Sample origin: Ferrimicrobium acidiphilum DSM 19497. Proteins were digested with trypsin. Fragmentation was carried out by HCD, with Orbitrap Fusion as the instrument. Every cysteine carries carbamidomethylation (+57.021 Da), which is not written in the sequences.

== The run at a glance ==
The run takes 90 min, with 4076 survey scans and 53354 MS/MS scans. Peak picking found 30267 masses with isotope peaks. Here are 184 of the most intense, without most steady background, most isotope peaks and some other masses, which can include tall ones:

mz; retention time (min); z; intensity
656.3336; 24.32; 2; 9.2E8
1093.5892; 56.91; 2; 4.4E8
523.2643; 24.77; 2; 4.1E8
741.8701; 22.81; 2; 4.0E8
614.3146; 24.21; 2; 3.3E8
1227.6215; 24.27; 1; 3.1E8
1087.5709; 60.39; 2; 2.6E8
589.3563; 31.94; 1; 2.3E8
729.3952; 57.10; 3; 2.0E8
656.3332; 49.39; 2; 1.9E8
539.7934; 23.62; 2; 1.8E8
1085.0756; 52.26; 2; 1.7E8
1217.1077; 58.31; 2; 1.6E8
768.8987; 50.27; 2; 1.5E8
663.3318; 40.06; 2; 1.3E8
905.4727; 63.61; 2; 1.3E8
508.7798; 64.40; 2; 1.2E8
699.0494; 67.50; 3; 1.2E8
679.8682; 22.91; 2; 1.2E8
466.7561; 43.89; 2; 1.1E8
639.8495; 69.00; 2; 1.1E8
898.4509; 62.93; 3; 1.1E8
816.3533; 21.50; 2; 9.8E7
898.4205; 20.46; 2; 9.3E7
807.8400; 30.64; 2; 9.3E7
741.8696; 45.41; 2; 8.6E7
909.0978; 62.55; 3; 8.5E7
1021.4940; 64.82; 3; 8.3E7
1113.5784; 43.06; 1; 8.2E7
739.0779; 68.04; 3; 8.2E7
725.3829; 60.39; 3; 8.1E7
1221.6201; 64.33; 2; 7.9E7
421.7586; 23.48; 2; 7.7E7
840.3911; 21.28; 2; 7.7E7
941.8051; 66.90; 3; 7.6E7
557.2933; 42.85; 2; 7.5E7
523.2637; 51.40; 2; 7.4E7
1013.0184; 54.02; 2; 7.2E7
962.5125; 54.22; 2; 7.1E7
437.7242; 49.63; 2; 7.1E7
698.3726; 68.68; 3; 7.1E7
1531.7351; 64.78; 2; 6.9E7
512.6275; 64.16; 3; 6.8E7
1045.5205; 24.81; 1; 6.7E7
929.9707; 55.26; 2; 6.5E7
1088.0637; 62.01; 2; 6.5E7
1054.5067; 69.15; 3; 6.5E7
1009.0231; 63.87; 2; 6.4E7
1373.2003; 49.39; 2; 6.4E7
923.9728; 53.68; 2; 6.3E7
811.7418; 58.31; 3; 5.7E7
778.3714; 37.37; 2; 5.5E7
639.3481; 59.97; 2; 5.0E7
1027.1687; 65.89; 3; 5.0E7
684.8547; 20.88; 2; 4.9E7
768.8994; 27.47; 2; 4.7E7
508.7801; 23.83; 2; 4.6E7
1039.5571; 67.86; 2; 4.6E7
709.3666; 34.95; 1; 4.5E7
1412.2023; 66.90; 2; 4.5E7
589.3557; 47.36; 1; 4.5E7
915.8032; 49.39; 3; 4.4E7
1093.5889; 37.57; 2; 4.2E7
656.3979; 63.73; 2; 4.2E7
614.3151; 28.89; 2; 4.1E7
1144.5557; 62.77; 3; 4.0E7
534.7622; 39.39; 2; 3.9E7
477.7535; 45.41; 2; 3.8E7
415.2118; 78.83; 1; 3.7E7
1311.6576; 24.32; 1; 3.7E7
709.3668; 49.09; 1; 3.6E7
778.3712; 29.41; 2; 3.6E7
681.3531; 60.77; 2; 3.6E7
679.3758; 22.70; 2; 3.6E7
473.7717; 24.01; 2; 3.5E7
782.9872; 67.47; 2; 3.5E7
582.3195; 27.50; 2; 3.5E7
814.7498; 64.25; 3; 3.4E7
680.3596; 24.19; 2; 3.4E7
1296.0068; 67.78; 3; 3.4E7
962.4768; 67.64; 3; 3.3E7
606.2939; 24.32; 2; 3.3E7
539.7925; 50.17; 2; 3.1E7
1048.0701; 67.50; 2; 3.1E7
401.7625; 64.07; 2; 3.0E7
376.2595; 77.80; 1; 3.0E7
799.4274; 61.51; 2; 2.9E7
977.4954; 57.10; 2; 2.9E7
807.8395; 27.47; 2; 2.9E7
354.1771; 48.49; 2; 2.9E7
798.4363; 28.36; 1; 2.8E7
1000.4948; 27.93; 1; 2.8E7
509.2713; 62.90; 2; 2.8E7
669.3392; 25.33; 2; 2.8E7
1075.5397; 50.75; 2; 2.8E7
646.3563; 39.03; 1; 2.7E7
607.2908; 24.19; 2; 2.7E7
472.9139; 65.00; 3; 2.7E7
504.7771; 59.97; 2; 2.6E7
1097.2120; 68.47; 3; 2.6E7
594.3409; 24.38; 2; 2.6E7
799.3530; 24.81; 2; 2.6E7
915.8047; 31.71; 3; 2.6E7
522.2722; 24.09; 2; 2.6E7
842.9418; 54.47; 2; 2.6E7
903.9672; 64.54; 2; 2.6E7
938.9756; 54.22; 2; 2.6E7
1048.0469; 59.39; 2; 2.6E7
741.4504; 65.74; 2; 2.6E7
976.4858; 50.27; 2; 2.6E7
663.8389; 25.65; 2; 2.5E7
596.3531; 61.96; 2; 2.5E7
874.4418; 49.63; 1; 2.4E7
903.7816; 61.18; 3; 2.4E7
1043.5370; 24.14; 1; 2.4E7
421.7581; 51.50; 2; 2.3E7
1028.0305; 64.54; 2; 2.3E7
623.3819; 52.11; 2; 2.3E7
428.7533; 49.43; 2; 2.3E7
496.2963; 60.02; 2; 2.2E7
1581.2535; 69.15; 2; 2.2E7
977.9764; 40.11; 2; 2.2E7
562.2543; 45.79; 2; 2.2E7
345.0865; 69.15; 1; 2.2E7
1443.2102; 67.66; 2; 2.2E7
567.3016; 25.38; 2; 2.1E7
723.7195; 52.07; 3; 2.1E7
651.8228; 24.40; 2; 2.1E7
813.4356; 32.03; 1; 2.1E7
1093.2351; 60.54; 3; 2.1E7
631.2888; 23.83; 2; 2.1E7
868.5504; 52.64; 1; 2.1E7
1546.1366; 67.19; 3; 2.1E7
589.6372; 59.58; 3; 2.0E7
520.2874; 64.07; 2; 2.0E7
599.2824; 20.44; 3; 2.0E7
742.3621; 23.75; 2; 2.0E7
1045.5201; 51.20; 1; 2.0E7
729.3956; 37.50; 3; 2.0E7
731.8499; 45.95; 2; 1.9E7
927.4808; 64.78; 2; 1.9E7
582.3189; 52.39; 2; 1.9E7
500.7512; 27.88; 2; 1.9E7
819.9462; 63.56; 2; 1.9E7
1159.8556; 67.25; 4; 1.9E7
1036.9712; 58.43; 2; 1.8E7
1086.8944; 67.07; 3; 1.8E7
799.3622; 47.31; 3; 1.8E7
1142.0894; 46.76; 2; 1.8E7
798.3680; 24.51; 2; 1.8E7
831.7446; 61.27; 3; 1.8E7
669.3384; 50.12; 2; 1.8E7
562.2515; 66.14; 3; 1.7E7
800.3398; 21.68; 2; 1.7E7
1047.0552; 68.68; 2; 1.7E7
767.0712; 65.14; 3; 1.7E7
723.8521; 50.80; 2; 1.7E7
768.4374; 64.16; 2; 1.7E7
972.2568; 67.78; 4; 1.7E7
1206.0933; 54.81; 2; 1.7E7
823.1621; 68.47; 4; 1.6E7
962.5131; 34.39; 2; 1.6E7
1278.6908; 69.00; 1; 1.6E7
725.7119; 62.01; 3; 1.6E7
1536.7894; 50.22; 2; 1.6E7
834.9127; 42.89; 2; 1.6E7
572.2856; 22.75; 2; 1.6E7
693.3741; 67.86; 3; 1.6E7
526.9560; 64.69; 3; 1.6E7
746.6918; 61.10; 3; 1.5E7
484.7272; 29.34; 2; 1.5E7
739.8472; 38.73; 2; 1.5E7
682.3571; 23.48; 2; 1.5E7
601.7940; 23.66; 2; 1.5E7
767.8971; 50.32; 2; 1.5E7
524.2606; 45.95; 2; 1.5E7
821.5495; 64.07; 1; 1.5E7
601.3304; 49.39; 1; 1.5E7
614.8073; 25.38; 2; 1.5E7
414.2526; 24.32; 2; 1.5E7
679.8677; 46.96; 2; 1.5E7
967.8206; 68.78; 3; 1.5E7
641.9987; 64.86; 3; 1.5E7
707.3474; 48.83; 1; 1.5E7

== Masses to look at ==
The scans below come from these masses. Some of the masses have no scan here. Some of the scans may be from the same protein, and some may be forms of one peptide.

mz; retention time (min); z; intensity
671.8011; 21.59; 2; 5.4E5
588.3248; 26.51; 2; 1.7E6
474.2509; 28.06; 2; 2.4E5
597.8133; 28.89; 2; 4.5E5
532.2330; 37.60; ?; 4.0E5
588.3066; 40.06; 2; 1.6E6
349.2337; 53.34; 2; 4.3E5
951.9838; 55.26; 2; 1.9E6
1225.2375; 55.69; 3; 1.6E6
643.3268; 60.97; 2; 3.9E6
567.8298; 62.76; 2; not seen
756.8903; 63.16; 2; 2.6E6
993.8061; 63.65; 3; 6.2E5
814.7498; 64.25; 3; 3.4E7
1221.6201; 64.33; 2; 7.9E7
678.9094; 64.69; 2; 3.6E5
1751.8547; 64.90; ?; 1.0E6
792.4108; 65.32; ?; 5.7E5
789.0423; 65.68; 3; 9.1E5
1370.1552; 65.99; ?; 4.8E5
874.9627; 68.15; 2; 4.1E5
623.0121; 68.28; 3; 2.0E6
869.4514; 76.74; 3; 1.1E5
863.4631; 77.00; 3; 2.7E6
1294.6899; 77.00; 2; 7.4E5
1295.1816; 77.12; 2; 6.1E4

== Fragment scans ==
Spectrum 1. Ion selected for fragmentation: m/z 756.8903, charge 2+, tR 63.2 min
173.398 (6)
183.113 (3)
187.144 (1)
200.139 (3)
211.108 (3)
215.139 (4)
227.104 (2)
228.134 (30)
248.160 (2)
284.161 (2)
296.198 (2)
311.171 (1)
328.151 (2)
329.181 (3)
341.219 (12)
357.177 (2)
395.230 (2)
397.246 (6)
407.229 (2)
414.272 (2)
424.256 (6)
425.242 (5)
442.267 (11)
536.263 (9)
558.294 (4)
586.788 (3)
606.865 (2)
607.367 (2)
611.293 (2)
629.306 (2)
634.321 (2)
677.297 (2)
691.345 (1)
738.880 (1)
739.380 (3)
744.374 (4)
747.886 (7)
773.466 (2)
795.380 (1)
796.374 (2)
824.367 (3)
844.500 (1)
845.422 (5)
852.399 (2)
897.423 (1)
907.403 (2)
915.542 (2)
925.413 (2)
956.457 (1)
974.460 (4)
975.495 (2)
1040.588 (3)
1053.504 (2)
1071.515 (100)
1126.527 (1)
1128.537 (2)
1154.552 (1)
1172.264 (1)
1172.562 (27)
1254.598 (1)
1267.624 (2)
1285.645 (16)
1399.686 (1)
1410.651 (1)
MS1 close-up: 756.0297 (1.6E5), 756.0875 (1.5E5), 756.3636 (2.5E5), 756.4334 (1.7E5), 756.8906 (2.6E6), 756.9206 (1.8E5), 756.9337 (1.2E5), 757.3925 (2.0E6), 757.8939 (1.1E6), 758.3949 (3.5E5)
Assignments:
mz,ion
248.160,y2
395.230,y3
558.294,y4
744.374,y5
845.422,y6
974.460,y7
1071.515,y8
536.263,y8++
1172.562,y9
586.788,y9++
1285.645,y10
1399.686,y11
228.134,b2
341.219,b3
442.267,b4
956.457,y7-H2O
1053.504,y8-H2O
1154.552,y9-H2O
1267.624,y10-H2O
634.321,y10-H2O++
691.345,y11-H2O++
211.108,b2-NH3
424.256,b4-H2O
425.242,b4-NH3
200.139,a2
414.272,a4
747.886,precursor-H2O++
187.144,internal LT-CO
215.139,internal LT
227.104,internal PE
311.171,internal NLT-H2O
328.151,internal TPE
329.181,internal NLT
677.297,internal PETWY
824.367,internal PETWYF
Leading candidate: LNLTPETWYFTK
Probability correct: 99%
Protein: Periplasmic oligopeptide-binding protein (oppA, A0A0D8FXN5)

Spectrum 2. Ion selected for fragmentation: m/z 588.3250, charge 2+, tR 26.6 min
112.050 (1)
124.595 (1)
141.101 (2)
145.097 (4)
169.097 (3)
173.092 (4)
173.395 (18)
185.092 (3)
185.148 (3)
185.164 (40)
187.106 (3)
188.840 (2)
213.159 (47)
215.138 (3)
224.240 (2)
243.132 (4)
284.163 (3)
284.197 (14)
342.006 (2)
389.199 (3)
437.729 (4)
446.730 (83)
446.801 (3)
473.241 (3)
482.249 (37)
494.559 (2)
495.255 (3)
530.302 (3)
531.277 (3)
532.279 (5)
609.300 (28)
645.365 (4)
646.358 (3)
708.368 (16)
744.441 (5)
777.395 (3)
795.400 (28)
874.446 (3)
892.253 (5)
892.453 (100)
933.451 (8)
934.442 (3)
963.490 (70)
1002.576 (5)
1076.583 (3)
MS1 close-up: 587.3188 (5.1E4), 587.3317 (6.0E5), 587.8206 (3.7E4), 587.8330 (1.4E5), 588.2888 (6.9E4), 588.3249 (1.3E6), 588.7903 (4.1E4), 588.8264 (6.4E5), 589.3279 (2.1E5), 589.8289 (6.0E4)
Assignments:
mz,ion
495.255,y5
609.300,y7
708.368,y8
795.400,y9
892.453,y10
446.730,y10++
963.490,y11
482.249,y11++
1076.583,y12
213.159,b2
284.197,b3
777.395,y9-H2O
389.199,y9-H2O++
874.446,y10-H2O
437.729,y10-H2O++
473.241,y11-H2O++
185.164,a2
141.101,internal AP-CO
169.097,internal AP
185.092,internal PS
187.106,internal SV
284.163,internal PSV
Leading candidate: VIAPSVGGGFGSK
Probability correct: 99%
Protein: Carbon monoxide dehydrogenase large chain (cutL1, A0A0D8FW69)

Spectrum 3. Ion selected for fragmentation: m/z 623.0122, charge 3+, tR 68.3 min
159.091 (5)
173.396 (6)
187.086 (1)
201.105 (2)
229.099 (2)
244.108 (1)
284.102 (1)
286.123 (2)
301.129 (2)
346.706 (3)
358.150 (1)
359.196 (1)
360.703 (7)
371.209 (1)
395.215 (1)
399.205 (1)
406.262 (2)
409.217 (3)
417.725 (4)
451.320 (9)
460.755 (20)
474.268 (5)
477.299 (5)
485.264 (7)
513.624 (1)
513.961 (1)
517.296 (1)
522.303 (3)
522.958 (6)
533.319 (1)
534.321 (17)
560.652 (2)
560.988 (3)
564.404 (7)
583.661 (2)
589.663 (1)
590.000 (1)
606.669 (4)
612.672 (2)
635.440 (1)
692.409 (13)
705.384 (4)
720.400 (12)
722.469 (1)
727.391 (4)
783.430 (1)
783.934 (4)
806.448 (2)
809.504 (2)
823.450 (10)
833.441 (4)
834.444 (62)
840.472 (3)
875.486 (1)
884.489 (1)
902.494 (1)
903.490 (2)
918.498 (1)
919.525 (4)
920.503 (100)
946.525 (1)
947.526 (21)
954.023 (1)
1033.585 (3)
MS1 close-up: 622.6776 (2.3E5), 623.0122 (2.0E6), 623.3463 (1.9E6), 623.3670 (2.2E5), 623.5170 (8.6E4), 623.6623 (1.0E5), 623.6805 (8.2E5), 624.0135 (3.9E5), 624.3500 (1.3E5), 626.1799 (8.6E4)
Assignments: -
Leading candidate: no peptide assigned

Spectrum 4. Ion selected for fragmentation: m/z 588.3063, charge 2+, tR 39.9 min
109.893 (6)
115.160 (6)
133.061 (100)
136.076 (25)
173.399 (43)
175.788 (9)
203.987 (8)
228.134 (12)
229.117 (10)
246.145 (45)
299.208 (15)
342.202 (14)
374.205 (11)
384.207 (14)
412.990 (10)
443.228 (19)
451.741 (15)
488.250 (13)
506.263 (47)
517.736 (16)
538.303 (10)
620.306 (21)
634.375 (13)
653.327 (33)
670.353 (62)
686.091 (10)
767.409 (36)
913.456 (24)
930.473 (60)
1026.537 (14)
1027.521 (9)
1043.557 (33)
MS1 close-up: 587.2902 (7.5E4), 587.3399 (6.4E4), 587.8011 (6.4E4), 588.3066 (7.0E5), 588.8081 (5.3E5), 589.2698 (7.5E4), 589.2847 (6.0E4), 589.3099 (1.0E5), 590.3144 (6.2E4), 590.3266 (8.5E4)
Assignments:
mz,ion
133.061,y1
246.145,y2
506.263,y4
620.306,y5
228.134,b3
670.353,b7
767.409,b8
930.473,b9
1043.557,b10
229.117,y2-NH3
488.250,y4-H2O
538.303,b6-H2O
653.327,b7-NH3
1026.537,b10-NH3
443.228,internal VTQN
136.076,imm Y
Leading candidate: LGGVTQNPYLN
Probability correct: 99%
Protein: Periplasmic oligopeptide-binding protein (oppA, A0A0D8FXN5)

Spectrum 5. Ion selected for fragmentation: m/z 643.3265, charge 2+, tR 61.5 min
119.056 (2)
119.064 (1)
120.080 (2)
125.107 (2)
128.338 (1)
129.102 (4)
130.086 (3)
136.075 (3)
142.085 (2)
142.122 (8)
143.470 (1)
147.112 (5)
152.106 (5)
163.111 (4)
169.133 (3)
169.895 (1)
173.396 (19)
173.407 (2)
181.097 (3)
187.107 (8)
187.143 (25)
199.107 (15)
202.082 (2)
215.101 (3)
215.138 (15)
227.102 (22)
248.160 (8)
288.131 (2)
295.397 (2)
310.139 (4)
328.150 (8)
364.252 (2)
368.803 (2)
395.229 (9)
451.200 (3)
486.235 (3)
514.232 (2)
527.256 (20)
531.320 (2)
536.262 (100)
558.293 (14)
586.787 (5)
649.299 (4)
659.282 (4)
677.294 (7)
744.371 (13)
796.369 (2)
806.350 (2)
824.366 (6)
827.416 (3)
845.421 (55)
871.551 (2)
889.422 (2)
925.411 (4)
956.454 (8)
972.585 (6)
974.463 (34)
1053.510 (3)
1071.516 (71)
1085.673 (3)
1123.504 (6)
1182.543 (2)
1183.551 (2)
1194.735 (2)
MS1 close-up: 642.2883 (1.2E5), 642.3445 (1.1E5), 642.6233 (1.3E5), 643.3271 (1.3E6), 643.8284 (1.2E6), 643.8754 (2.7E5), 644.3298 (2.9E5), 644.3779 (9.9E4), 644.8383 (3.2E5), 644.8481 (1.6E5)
Compared with scan 1, this peptide measures about 227.13 Da lighter. The peaks in common include that scan's y3, y4, y5, y6, y7, y8, y8++ and y9++. Moved by the same mass: that scan's b4 to 215.138 (b2 here).
Assignments:
mz,ion
147.112,y1
248.160,y2
395.229,y3
558.293,y4
744.371,y5
845.421,y6
974.463,y7
1071.516,y8
536.262,y8++
586.787,y9++
215.138,b2
129.102,y1-H2O
130.086,y1-NH3
827.416,y6-H2O
956.454,y7-H2O
1053.510,y8-H2O
527.256,y8-H2O++
187.143,a2
181.097,internal TP-H2O
199.107,internal TP
227.102,internal PE
310.139,internal TPE-H2O
328.150,internal TPE
451.200,internal TWY
514.232,internal PETW
677.294,internal PETWY
824.366,internal PETWYF
120.080,imm F
136.075,imm Y
Leading candidate: LTPETWYFTK
Probability correct: 99%
Protein: Periplasmic oligopeptide-binding protein (oppA, A0A0D8FXN5)

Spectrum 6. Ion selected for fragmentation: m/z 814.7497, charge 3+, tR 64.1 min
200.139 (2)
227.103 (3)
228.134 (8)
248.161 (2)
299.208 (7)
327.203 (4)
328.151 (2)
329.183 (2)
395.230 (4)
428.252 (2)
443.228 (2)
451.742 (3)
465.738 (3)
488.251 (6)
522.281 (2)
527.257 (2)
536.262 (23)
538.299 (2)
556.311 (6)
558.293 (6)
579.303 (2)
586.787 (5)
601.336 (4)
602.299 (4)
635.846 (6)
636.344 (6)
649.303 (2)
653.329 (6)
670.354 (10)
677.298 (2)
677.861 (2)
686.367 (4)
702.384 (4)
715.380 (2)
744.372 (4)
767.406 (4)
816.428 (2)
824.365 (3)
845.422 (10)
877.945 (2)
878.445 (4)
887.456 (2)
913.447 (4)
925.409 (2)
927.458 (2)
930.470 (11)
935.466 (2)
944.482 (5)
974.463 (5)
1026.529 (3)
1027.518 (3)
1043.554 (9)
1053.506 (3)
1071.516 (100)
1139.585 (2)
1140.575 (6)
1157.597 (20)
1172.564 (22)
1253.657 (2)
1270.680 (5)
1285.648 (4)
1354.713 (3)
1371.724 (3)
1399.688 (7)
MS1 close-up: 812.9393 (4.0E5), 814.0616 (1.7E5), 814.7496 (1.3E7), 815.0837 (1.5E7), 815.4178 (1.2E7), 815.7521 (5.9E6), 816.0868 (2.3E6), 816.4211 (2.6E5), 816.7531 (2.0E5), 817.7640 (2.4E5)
Compared with scan 1, the neutral mass is about 929.46 Da heavier. Recurring here: scan 1's y6, y7, y8, y8++, y9, y9++, y10 and y11. Shifted by that mass: that scan's b2 to 1157.597 (b11 here), b3 to 1270.680 (b12 here), b4 to 1371.724 (b13 here).
Assignments:
mz,ion
248.161,y2
395.230,y3
558.293,y4
744.372,y5
845.422,y6
974.463,y7
1071.516,y8
536.262,y8++
1172.564,y9
586.787,y9++
1285.648,y10
1399.688,y11
228.134,b3
327.203,b4
428.252,b5
556.311,b6
670.354,b7
767.406,b8
930.470,b9
1043.554,b10
1157.597,b11
1270.680,b12
1371.724,b13
1053.506,y8-H2O
527.257,y8-H2O++
877.945,y14-H2O++
935.466,y15-NH3++
538.299,b6-H2O
653.329,b7-NH3
913.447,b9-NH3
1026.529,b10-NH3
1139.585,b11-H2O
1140.575,b11-NH3
1253.657,b12-NH3
1354.713,b13-NH3
200.139,a3
299.208,a4
227.103,internal PE
328.151,internal TPE
329.183,internal VTQ
443.228,internal VTQN
488.251,internal NPYL
601.336,internal PYLNL
677.298,internal PETWY
702.384,internal PYLNLT
824.365,internal PETWYF
878.445,y14-H2O++ M+1
Leading candidate: LGGVTQNPYLNLTPETWYFTK
Probability correct: 99%
Protein: Periplasmic oligopeptide-binding protein (oppA, A0A0D8FXN5)

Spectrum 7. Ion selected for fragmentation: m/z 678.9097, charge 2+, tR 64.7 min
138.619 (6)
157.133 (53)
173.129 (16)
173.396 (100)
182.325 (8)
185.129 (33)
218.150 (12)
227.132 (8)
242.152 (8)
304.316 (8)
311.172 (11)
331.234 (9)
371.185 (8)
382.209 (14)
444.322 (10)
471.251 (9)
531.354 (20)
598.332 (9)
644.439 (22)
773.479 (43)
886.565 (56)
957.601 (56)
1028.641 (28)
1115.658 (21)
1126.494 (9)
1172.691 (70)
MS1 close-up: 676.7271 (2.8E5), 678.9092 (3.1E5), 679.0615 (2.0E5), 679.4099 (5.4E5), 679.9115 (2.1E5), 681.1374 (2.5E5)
Assignments:
mz,ion
218.150,y2
331.234,y3
444.322,y4
531.354,y5
644.439,y6
773.479,y7
886.565,y8
957.601,y9
1028.641,y10
1115.658,y11
1172.691,y12
185.129,b2
242.152,b3
471.251,b6
311.172,b4-H2O
382.209,b5-H2O
157.133,a2
Leading candidate: ALGSAALEISLLAK
Probability correct: 99%
Protein: Inositol-1-monophosphatase (suhB3, A0A0D8FS16)

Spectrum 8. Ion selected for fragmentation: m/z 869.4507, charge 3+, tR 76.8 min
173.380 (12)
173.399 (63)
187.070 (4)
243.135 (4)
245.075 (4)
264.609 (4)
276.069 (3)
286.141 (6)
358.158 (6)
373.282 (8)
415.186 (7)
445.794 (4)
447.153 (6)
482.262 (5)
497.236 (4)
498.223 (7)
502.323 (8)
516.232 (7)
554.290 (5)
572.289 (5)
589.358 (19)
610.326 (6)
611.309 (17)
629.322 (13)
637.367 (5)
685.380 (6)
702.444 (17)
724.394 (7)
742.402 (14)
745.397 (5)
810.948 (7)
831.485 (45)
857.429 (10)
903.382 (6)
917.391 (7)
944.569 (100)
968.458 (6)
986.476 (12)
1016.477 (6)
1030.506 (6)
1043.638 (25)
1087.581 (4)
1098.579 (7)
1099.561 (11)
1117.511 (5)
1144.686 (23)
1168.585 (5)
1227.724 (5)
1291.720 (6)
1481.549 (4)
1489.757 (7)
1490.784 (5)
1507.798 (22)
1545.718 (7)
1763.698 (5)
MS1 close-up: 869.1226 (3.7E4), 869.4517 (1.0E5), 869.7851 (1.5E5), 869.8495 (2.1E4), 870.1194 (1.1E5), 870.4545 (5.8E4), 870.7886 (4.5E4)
Assignments:
mz,ion
373.282,y3
502.323,y4
589.358,y5
702.444,y6
831.485,y7
944.569,y8
1043.638,y9
1144.686,y10
1291.720,y11
1507.798,y13
810.948,y14++
187.070,b2
286.141,b3
415.186,b4
516.232,b5
629.322,b6
742.402,b7
857.429,b8
986.476,b9
1099.561,b10
1227.724,y11-CH4SO
637.367,y11-H2O++
1490.784,y13-NH3
745.397,y13-H2O++
1087.581,y19-H2O++
498.223,b5-H2O
611.309,b6-H2O
724.394,b7-H2O
968.458,b9-H2O
1168.585,b11-H2O
1545.718,b14-H2O
243.135,internal Q[+0.9840]I
Leading candidate: ADVQ[+0.9840]TLLDQ[+0.9840]ISEM[+15.9949]TVIELSELLK
Probability correct: 98%
Protein: Large ribosomal subunit protein bL12 (rplL, A0A0D8FXJ3)

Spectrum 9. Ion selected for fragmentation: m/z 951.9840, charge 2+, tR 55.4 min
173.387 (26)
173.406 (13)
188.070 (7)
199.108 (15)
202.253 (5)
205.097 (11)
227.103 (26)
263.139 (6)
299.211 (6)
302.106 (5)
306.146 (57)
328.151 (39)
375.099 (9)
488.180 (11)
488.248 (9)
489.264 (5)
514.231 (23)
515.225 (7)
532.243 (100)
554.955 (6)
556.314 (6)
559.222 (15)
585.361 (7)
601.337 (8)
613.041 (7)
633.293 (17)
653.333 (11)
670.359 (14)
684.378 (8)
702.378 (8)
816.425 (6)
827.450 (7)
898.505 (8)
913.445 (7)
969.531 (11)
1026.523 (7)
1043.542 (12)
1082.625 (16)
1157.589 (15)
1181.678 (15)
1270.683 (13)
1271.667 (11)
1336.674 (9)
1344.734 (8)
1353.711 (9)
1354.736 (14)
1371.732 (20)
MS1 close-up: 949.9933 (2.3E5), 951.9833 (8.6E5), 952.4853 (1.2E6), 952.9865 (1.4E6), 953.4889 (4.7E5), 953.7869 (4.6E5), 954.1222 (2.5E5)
Compared with scan 6, this peptide measures about 539.27 Da lighter. Shared peaks include scan 6's b6, b7, b10, b11, b12 and b13. Shifted by that mass: scan 6's y5 to 205.097 (y1 here), y6 to 306.146 (y2 here), y8 to 532.243 (y4 here), y9 to 633.293 (y5 here).
Assignments:
mz,ion
205.097,y1
306.146,y2
532.243,y4
633.293,y5
556.314,b6
670.359,b7
1043.542,b10
1157.589,b11
1270.683,b12
1371.732,b13
514.231,y4-H2O
653.333,b7-NH3
913.445,b9-NH3
1026.523,b10-NH3
1353.711,b13-H2O
199.108,internal TP
227.103,internal PE
328.151,internal TPE
488.248,internal NPYL
601.337,internal PYLNL
Leading candidate: LGGVTQNPYLNLTPETW
Probability correct: 99%
Protein: Periplasmic oligopeptide-binding protein (oppA, A0A0D8FXN5)

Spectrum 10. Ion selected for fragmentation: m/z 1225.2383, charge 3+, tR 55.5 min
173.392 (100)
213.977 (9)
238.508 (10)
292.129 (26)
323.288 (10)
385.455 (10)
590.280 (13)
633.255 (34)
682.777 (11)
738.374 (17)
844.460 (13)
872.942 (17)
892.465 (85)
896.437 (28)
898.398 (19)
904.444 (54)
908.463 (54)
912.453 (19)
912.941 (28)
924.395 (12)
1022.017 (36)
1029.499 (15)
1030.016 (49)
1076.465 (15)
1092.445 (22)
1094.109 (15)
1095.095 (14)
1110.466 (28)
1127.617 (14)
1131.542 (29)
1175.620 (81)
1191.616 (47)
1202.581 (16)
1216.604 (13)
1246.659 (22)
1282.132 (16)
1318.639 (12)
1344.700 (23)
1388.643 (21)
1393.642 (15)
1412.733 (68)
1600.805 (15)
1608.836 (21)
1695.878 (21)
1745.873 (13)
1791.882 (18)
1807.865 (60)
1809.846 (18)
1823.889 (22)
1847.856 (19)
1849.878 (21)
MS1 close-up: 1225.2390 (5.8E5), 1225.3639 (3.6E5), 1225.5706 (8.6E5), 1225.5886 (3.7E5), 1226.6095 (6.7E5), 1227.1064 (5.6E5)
Assignments: -
Leading candidate: no confident match

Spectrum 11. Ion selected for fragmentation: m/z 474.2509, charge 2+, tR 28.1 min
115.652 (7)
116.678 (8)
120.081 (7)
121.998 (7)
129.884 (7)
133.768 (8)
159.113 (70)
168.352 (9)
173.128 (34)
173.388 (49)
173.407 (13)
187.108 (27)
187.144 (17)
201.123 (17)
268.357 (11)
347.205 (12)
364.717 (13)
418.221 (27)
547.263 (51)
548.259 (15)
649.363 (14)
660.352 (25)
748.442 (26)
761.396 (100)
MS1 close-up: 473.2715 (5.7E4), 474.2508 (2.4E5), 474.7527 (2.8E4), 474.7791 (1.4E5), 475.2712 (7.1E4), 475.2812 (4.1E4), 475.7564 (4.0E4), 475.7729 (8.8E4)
Assignments:
mz,ion
418.221,y3
547.263,y4
660.352,y5
761.396,y6
187.108,b2
159.113,a2
173.128,internal VT-CO
201.123,internal VT
Leading candidate: SVTIEGWR
Probability correct: 99%
Protein: Inorganic pyrophosphatase (ppa, A0A0D8FST2)

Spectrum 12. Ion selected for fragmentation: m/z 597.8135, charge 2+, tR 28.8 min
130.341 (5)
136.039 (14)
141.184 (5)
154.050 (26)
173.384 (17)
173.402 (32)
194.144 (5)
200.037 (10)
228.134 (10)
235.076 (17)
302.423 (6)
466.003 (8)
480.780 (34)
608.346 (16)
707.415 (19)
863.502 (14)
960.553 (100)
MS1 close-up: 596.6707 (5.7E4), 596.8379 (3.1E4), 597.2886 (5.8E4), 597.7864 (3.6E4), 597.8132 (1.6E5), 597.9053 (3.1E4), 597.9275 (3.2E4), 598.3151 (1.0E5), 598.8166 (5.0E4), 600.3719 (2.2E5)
Assignments:
mz,ion
608.346,y6
707.415,y7
863.502,y9
960.553,y10
480.780,y10++
235.076,b2
Leading candidate: SM[+15.9949]PGVVGVFTGK
Probability correct: 90%
Protein: Carbon monoxide dehydrogenase large chain (cutL1, A0A0D8FW69)

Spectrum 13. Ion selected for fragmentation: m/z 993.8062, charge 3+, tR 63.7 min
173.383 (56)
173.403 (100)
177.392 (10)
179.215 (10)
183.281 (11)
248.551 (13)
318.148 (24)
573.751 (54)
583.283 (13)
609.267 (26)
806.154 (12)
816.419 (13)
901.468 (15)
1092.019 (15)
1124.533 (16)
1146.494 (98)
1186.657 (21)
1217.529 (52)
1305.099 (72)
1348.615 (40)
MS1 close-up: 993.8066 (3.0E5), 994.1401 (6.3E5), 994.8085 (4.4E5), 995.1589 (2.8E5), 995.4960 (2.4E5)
Assignments:
mz,ion
583.283,y5
1146.494,y10
573.751,y10++
1217.529,y11
609.267,y11++
1092.019,y20++
1305.099,y24++
1348.615,y25++
318.148,internal PYG
Leading candidate: LGISPDDVEVLHSDTAIAPYGMDTYGSR
Probability correct: 60%
Protein: Carbon monoxide dehydrogenase large chain (cutL1, A0A0D8FW69), if the peptide is right

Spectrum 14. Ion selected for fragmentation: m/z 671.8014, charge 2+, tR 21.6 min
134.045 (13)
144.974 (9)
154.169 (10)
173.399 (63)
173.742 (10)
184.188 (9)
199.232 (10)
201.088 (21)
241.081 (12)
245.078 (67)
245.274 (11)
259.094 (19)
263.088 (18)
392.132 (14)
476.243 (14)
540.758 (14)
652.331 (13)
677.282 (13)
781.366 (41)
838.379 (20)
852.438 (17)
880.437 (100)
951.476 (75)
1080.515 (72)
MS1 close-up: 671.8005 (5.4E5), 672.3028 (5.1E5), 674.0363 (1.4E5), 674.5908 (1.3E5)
Assignments:
mz,ion
134.045,y1
263.088,y2
392.132,y3
652.331,b6
781.366,b7
880.437,b8
951.476,b9
476.243,b9++
1080.515,b10
540.758,b10++
245.078,y2-H2O
852.438,a8
201.088,internal AE
241.081,internal EE-H2O
259.094,internal EE
Leading candidate: IAAHQMEVAEED
Probability correct: 99%
Protein: Carbon monoxide dehydrogenase large chain (cutL1, A0A0D8FW69)

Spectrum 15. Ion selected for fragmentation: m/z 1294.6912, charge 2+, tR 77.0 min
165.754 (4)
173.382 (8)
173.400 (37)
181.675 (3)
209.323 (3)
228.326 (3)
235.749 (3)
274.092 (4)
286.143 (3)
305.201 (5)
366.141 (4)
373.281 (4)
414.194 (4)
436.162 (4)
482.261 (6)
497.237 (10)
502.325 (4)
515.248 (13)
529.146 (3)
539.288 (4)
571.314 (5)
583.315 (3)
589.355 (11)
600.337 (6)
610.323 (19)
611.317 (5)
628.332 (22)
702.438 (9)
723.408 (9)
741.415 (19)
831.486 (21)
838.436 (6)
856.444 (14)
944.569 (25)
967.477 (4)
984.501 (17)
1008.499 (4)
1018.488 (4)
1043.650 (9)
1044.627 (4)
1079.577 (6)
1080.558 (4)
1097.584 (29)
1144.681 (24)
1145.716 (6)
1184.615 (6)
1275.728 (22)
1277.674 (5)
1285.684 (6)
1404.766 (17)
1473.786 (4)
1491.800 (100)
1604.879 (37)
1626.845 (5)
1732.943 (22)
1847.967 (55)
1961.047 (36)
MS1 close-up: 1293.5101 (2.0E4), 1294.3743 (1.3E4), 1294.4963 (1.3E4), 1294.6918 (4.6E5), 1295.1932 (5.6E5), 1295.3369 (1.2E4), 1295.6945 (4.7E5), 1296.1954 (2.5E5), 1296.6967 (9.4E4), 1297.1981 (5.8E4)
Against scan 8, the neutral mass is about 17.96 Da lighter. Recurring here: that scan's y3, y4, y5, y6, y7, y8, y9 and y10.
Assignments:
mz,ion
373.281,y3
502.325,y4
589.355,y5
702.438,y6
831.486,y7
944.569,y8
1043.650,y9
1144.681,y10
1275.728,y11
1404.766,y12
1491.800,y13
1604.879,y14
1732.943,y15
1847.967,y16
1961.047,y17
286.143,b3
414.194,b4
515.248,b5
628.332,b6
741.415,b7
856.444,b8
984.501,b9
1097.584,b10
1184.615,b11
1473.786,y13-H2O
497.237,b5-H2O
610.323,b6-H2O
723.408,b7-H2O
838.436,b8-H2O
967.477,b9-NH3
1079.577,b10-H2O
1080.558,b10-NH3
600.337,a6
1285.684,precursor-H2O++
Leading candidate: ADVQTLLDQISEMTVIELSELLK
Probability correct: 99%
Protein: Large ribosomal subunit protein bL12 (rplL, A0A0D8FXJ3)

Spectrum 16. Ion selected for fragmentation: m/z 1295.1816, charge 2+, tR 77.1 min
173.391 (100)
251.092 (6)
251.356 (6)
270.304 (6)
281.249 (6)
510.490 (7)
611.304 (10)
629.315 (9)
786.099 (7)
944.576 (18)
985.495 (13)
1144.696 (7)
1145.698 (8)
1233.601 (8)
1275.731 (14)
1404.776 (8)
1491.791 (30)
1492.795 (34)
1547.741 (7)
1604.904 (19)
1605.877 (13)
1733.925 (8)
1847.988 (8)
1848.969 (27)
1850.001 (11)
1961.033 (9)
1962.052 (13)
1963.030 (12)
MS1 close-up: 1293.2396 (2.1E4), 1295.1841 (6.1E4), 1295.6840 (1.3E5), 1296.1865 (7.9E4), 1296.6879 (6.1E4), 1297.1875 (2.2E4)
Against scan 15, the neutral mass is about 0.98 Da heavier. Recurring here: that scan's y8, y10, y11, y12, y13 and y14. Shifted by that mass: scan 15's b9 to 985.495, y15 to 1733.925, y16 to 1848.969, y17 to 1962.052.
Assignments:
mz,ion
944.576,y8
1144.696,y10
1275.731,y11
1404.776,y12
1491.791,y13
1604.904,y14
1733.925,y15
1848.969,y16
1962.052,y17
985.495,b9
611.304,b6-NH3
1145.698,y10 M+1
1492.795,y13 M+1
Leading candidate: ADVQTLLDQ[+0.9840]ISEMTVIELSELLK
Probability correct: 80%
Next best: ADVQ[+0.9840]TLLDQISEMTVIELSELLK, probability 10%
The site of the modification is ambiguous.
Protein: Large ribosomal subunit protein bL12 (rplL, A0A0D8FXJ3)

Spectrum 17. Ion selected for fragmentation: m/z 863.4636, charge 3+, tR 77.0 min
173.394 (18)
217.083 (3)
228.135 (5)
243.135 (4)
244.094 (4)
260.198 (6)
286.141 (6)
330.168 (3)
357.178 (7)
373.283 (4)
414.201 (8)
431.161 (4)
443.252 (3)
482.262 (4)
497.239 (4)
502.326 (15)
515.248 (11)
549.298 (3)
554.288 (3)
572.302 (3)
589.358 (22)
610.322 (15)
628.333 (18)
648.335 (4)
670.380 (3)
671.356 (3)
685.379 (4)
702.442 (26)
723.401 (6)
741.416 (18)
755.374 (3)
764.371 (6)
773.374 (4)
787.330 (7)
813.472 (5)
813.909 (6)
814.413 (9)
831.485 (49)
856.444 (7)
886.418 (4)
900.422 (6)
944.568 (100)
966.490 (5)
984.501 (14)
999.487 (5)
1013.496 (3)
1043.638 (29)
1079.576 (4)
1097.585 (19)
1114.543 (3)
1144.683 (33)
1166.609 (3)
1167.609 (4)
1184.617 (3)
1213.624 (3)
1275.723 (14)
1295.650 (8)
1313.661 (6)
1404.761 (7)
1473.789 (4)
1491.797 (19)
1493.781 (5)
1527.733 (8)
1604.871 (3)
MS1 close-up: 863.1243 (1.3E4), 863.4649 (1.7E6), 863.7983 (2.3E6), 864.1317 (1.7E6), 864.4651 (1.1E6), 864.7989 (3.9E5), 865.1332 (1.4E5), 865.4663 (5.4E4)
Same neutral mass as scan 15, in a different charge state and at about the same time. The peaks in common include that scan's y7, y8, y9, y10, y11, y12, y13 and y14.
Assignments:
mz,ion
260.198,y2
373.283,y3
502.326,y4
589.358,y5
702.442,y6
831.485,y7
944.568,y8
1043.638,y9
1144.683,y10
1275.723,y11
1404.761,y12
1491.797,y13
1604.871,y14
286.141,b3
414.201,b4
515.248,b5
628.333,b6
741.416,b7
856.444,b8
984.501,b9
1097.585,b10
1184.617,b11
1313.661,b12
813.472,y7-H2O
1473.789,y13-H2O
497.239,b5-H2O
610.322,b6-H2O
723.401,b7-H2O
966.490,b9-H2O
1079.576,b10-H2O
1166.609,b11-H2O
1295.650,b12-H2O
1527.733,b14-H2O
217.083,internal SE
228.135,internal VQ
243.135,internal IE
244.094,internal DQ
330.168,internal ISE
357.178,internal LDQ
443.252,internal TLLD
1167.609,b11-H2O M+1
Leading candidate: ADVQTLLDQISEMTVIELSELLK
Probability correct: 99%
Protein: Large ribosomal subunit protein bL12 (rplL, A0A0D8FXJ3)

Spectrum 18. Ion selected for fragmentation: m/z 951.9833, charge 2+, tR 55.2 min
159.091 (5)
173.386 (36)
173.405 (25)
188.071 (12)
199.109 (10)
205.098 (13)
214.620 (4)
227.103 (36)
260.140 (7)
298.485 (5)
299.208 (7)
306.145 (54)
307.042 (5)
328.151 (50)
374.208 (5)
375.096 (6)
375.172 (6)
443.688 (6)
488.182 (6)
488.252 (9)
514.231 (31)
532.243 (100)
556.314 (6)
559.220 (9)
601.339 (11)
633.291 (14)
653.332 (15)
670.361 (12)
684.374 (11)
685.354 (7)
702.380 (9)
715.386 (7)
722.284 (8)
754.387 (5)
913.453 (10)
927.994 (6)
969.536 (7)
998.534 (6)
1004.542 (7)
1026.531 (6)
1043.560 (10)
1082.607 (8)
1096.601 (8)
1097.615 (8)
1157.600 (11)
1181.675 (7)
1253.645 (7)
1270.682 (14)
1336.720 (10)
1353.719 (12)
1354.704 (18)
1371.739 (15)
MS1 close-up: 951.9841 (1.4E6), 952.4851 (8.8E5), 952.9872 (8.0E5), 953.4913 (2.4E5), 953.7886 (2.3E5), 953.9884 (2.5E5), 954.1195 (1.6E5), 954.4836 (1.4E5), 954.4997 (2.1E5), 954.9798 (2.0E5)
Same precursor as scan 9 and at about the same time. The peaks in common include that scan's b10, b11, b12, b13, y1, y2, y4 and y5.
Assignments:
mz,ion
205.098,y1
306.145,y2
532.243,y4
633.291,y5
556.314,b6
670.361,b7
1043.560,b10
1157.600,b11
1270.682,b12
1371.739,b13
514.231,y4-H2O
653.332,b7-NH3
913.453,b9-NH3
1026.531,b10-NH3
1253.645,b12-NH3
1353.719,b13-H2O
1354.704,b13-NH3
199.109,internal TP
227.103,internal PE
328.151,internal TPE
374.208,internal PYL
488.252,internal NPYL
601.339,internal PYLNL
159.091,imm W
Leading candidate: LGGVTQNPYLNLTPETW
Probability correct: 99%
Protein: Periplasmic oligopeptide-binding protein (oppA, A0A0D8FXN5)

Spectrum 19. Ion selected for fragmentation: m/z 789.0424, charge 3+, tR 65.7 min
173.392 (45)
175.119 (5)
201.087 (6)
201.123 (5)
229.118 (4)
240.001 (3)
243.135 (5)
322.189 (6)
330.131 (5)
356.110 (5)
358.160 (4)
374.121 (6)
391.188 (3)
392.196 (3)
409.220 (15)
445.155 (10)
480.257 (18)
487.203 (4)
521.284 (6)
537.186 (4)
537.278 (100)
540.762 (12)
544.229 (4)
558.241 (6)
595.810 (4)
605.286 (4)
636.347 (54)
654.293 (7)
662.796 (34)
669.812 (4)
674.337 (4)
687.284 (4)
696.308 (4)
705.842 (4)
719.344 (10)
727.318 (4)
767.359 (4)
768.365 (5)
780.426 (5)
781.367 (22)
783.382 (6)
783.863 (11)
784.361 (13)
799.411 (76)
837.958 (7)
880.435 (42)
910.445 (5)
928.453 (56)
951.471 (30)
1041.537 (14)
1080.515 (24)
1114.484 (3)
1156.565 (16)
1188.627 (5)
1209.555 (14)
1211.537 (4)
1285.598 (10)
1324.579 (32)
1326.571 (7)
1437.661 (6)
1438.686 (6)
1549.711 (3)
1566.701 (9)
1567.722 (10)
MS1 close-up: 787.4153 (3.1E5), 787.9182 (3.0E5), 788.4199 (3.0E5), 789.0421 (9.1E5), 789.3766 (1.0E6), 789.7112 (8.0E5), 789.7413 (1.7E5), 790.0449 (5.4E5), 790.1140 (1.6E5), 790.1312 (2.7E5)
Against scan 14, this peptide measures about 1022.52 Da heavier. Recurring here: that scan's b7, b8, b9, b10 and b10++. Moved by the same mass: scan 14's y1 to 1156.565 (y10 here), y2 to 1285.598 (y11 here).
Assignments:
mz,ion
175.119,y1
322.189,y2
409.220,y3
480.257,y4
537.278,y5
636.347,y6
799.411,y7
928.453,y8
1041.537,y9
1156.565,y10
1285.598,y11
521.284,b5
781.367,b7
391.188,b7++
880.435,b8
951.471,b9
1080.515,b10
540.762,b10++
1209.555,b11
605.286,b11++
1324.579,b12
662.796,b12++
1437.661,b13
719.344,b13++
1566.701,b14
783.863,b14++
392.196,y3-NH3
910.445,y8-H2O
1567.722,y14-NH3
784.361,y14-NH3++
201.087,internal AE
201.123,internal EV-CO
229.118,internal EV
243.135,internal LE
330.131,internal AEE
356.110,internal EED-H2O
358.160,internal EDL
374.121,internal EED
445.155,internal AEED
487.203,internal EEDL
Leading candidate: IAAHQMEVAEEDLEYVGASFR
Probability correct: 99%
Protein: Carbon monoxide dehydrogenase large chain (cutL1, A0A0D8FW69)

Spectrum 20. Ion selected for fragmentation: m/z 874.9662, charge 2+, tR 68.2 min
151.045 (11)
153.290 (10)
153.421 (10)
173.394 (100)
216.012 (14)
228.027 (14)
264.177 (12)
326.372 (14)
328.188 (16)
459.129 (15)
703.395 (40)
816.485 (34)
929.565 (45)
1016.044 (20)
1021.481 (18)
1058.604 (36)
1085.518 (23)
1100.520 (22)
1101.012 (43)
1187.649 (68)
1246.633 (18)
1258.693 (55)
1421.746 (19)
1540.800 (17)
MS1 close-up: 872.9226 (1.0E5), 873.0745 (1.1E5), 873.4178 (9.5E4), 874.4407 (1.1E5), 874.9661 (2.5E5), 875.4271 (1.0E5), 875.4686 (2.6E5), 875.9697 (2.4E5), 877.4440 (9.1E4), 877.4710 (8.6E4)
Assignments:
mz,ion
703.395,y6
816.485,y7
929.565,y8
1058.604,y9
1187.649,y10
1258.693,y11
1421.746,y12
328.188,b3
Leading candidate: LDVYAEELLCLALAR
Probability correct: 99%
Protein: Carbon monoxide dehydrogenase large chain (cutL1, A0A0D8FW69)

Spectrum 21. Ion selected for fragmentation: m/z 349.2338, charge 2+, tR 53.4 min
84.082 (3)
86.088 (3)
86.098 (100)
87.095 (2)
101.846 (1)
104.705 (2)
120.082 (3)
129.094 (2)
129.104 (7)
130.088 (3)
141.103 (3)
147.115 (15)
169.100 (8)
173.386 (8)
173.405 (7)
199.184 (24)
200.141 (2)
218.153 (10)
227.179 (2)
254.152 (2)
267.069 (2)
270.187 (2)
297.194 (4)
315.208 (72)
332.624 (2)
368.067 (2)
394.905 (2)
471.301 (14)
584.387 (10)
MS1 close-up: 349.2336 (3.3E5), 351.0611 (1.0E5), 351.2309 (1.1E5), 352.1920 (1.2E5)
Assignments:
mz,ion
147.115,y1
218.153,y2
315.208,y3
471.301,y5
584.387,y6
227.179,b2
129.104,y1-H2O
130.088,y1-NH3
200.141,y2-H2O
199.184,a2
141.103,internal PA-CO
169.100,internal PA
254.152,internal GVP
270.187,internal LGV
84.082,imm K-NH3
86.098,imm L/I
Leading candidate: ILGVPAK
Probability correct: 99%
Protein: Inorganic pyrophosphatase (ppa, A0A0D8FST2)

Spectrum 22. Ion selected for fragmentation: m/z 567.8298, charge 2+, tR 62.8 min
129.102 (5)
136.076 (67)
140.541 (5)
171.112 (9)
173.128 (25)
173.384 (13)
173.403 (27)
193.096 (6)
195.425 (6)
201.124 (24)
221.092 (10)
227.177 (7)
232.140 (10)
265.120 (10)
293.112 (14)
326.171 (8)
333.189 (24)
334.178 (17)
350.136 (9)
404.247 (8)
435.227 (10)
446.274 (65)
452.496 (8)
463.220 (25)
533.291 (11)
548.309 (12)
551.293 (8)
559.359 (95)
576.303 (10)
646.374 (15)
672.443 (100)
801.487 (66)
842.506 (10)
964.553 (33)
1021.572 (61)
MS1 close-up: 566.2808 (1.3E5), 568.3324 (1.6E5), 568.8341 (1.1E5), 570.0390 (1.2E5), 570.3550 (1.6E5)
Assignments:
mz,ion
232.140,y2
333.189,y3
446.274,y4
559.359,y5
672.443,y6
801.487,y7
964.553,y8
1021.572,y9
171.112,b2
334.178,b3
463.220,b4
576.303,b5
435.227,a4
548.309,a5
193.096,internal GY-CO
221.092,internal GY
227.177,internal LL
265.120,internal YE-CO
293.112,internal YE
350.136,internal GYE
136.076,imm Y
Leading candidate: LGYELLITGR
Probability correct: 99%
Protein: NADP-dependent 3-hydroxy acid dehydrogenase YdfG (ydfG, A0A0D8FRX9)

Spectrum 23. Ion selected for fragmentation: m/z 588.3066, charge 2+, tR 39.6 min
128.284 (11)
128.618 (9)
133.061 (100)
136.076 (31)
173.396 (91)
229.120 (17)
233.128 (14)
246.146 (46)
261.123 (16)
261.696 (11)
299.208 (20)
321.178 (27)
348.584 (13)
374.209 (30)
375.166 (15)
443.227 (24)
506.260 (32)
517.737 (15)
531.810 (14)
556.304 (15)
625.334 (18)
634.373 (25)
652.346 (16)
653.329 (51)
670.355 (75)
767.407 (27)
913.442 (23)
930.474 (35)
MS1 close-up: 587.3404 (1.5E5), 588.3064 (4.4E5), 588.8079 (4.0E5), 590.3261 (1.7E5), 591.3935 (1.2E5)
The same precursor as scan 4 and at about the same time. Shared peaks include that scan's b7, b8, b9, y1, y2 and y4.
Assignments:
mz,ion
133.061,y1
246.146,y2
506.260,y4
556.304,b6
670.355,b7
767.407,b8
930.474,b9
229.120,y2-NH3
652.346,b7-H2O
653.329,b7-NH3
913.442,b9-NH3
233.128,internal PY-CO
261.123,internal PY
374.209,internal PYL
375.166,internal NPY
443.227,internal VTQN
136.076,imm Y
Leading candidate: LGGVTQNPYLN
Probability correct: 99%
Protein: Periplasmic oligopeptide-binding protein (oppA, A0A0D8FXN5)

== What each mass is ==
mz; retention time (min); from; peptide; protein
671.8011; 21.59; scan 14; IAAHQMEVAEED; cutL1
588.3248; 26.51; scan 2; VIAPSVGGGFGSK; cutL1
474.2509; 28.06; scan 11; SVTIEGWR; ppa
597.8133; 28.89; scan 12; SM[+15.9949]PGVVGVFTGK; cutL1
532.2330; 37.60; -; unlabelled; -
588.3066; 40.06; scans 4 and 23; LGGVTQNPYLN; oppA
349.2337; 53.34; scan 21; ILGVPAK; ppa
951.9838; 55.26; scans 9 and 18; LGGVTQNPYLNLTPETW; oppA
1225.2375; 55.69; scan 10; unlabelled; -
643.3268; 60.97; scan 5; LTPETWYFTK; oppA
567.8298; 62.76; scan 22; LGYELLITGR; ydfG
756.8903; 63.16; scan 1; LNLTPETWYFTK; oppA
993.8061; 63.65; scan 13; LGISPDDVEVLHSDTAIAPYGMDTYGSR (uncertain); cutL1, if the peptide is right
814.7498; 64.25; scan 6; LGGVTQNPYLNLTPETWYFTK; oppA
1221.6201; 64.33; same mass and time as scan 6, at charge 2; LGGVTQNPYLNLTPETWYFTK; oppA
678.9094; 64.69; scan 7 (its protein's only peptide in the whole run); ALGSAALEISLLAK; suhB3 (rests on one peptide)
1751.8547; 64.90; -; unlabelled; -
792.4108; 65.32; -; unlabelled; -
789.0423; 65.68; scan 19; IAAHQMEVAEEDLEYVGASFR; cutL1
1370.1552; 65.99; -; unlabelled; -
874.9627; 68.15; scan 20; LDVYAEELLCLALAR; cutL1
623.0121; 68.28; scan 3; unlabelled; -
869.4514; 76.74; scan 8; ADVQ[+0.9840]TLLDQ[+0.9840]ISEM[+15.9949]TVIELSELLK; rplL
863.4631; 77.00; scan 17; ADVQTLLDQISEMTVIELSELLK; rplL
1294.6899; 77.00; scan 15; ADVQTLLDQISEMTVIELSELLK; rplL
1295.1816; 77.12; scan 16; ADVQTLLDQ[+0.9840]ISEMTVIELSELLK (site uncertain); rplL

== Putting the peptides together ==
- Scans 1, 4, 5, 6, 9, 18 and 23: 5 peptides of Periplasmic oligopeptide-binding protein (oppA, A0A0D8FXN5). These scans cover residues 606-626 of its 626 residues.
- Scans 2, 12, 14, 19 and 20: 5 peptides of Carbon monoxide dehydrogenase large chain (cutL1, A0A0D8FW69). These scans cover residues 66-77, 249-276 and 576-596 of its 792 residues. Scan 13 may belong here too.
- Scans 11 and 21: 2 peptides of Inorganic pyrophosphatase (ppa, A0A0D8FST2). These scans cover residues 93-99 and 135-142 of its 160 residues.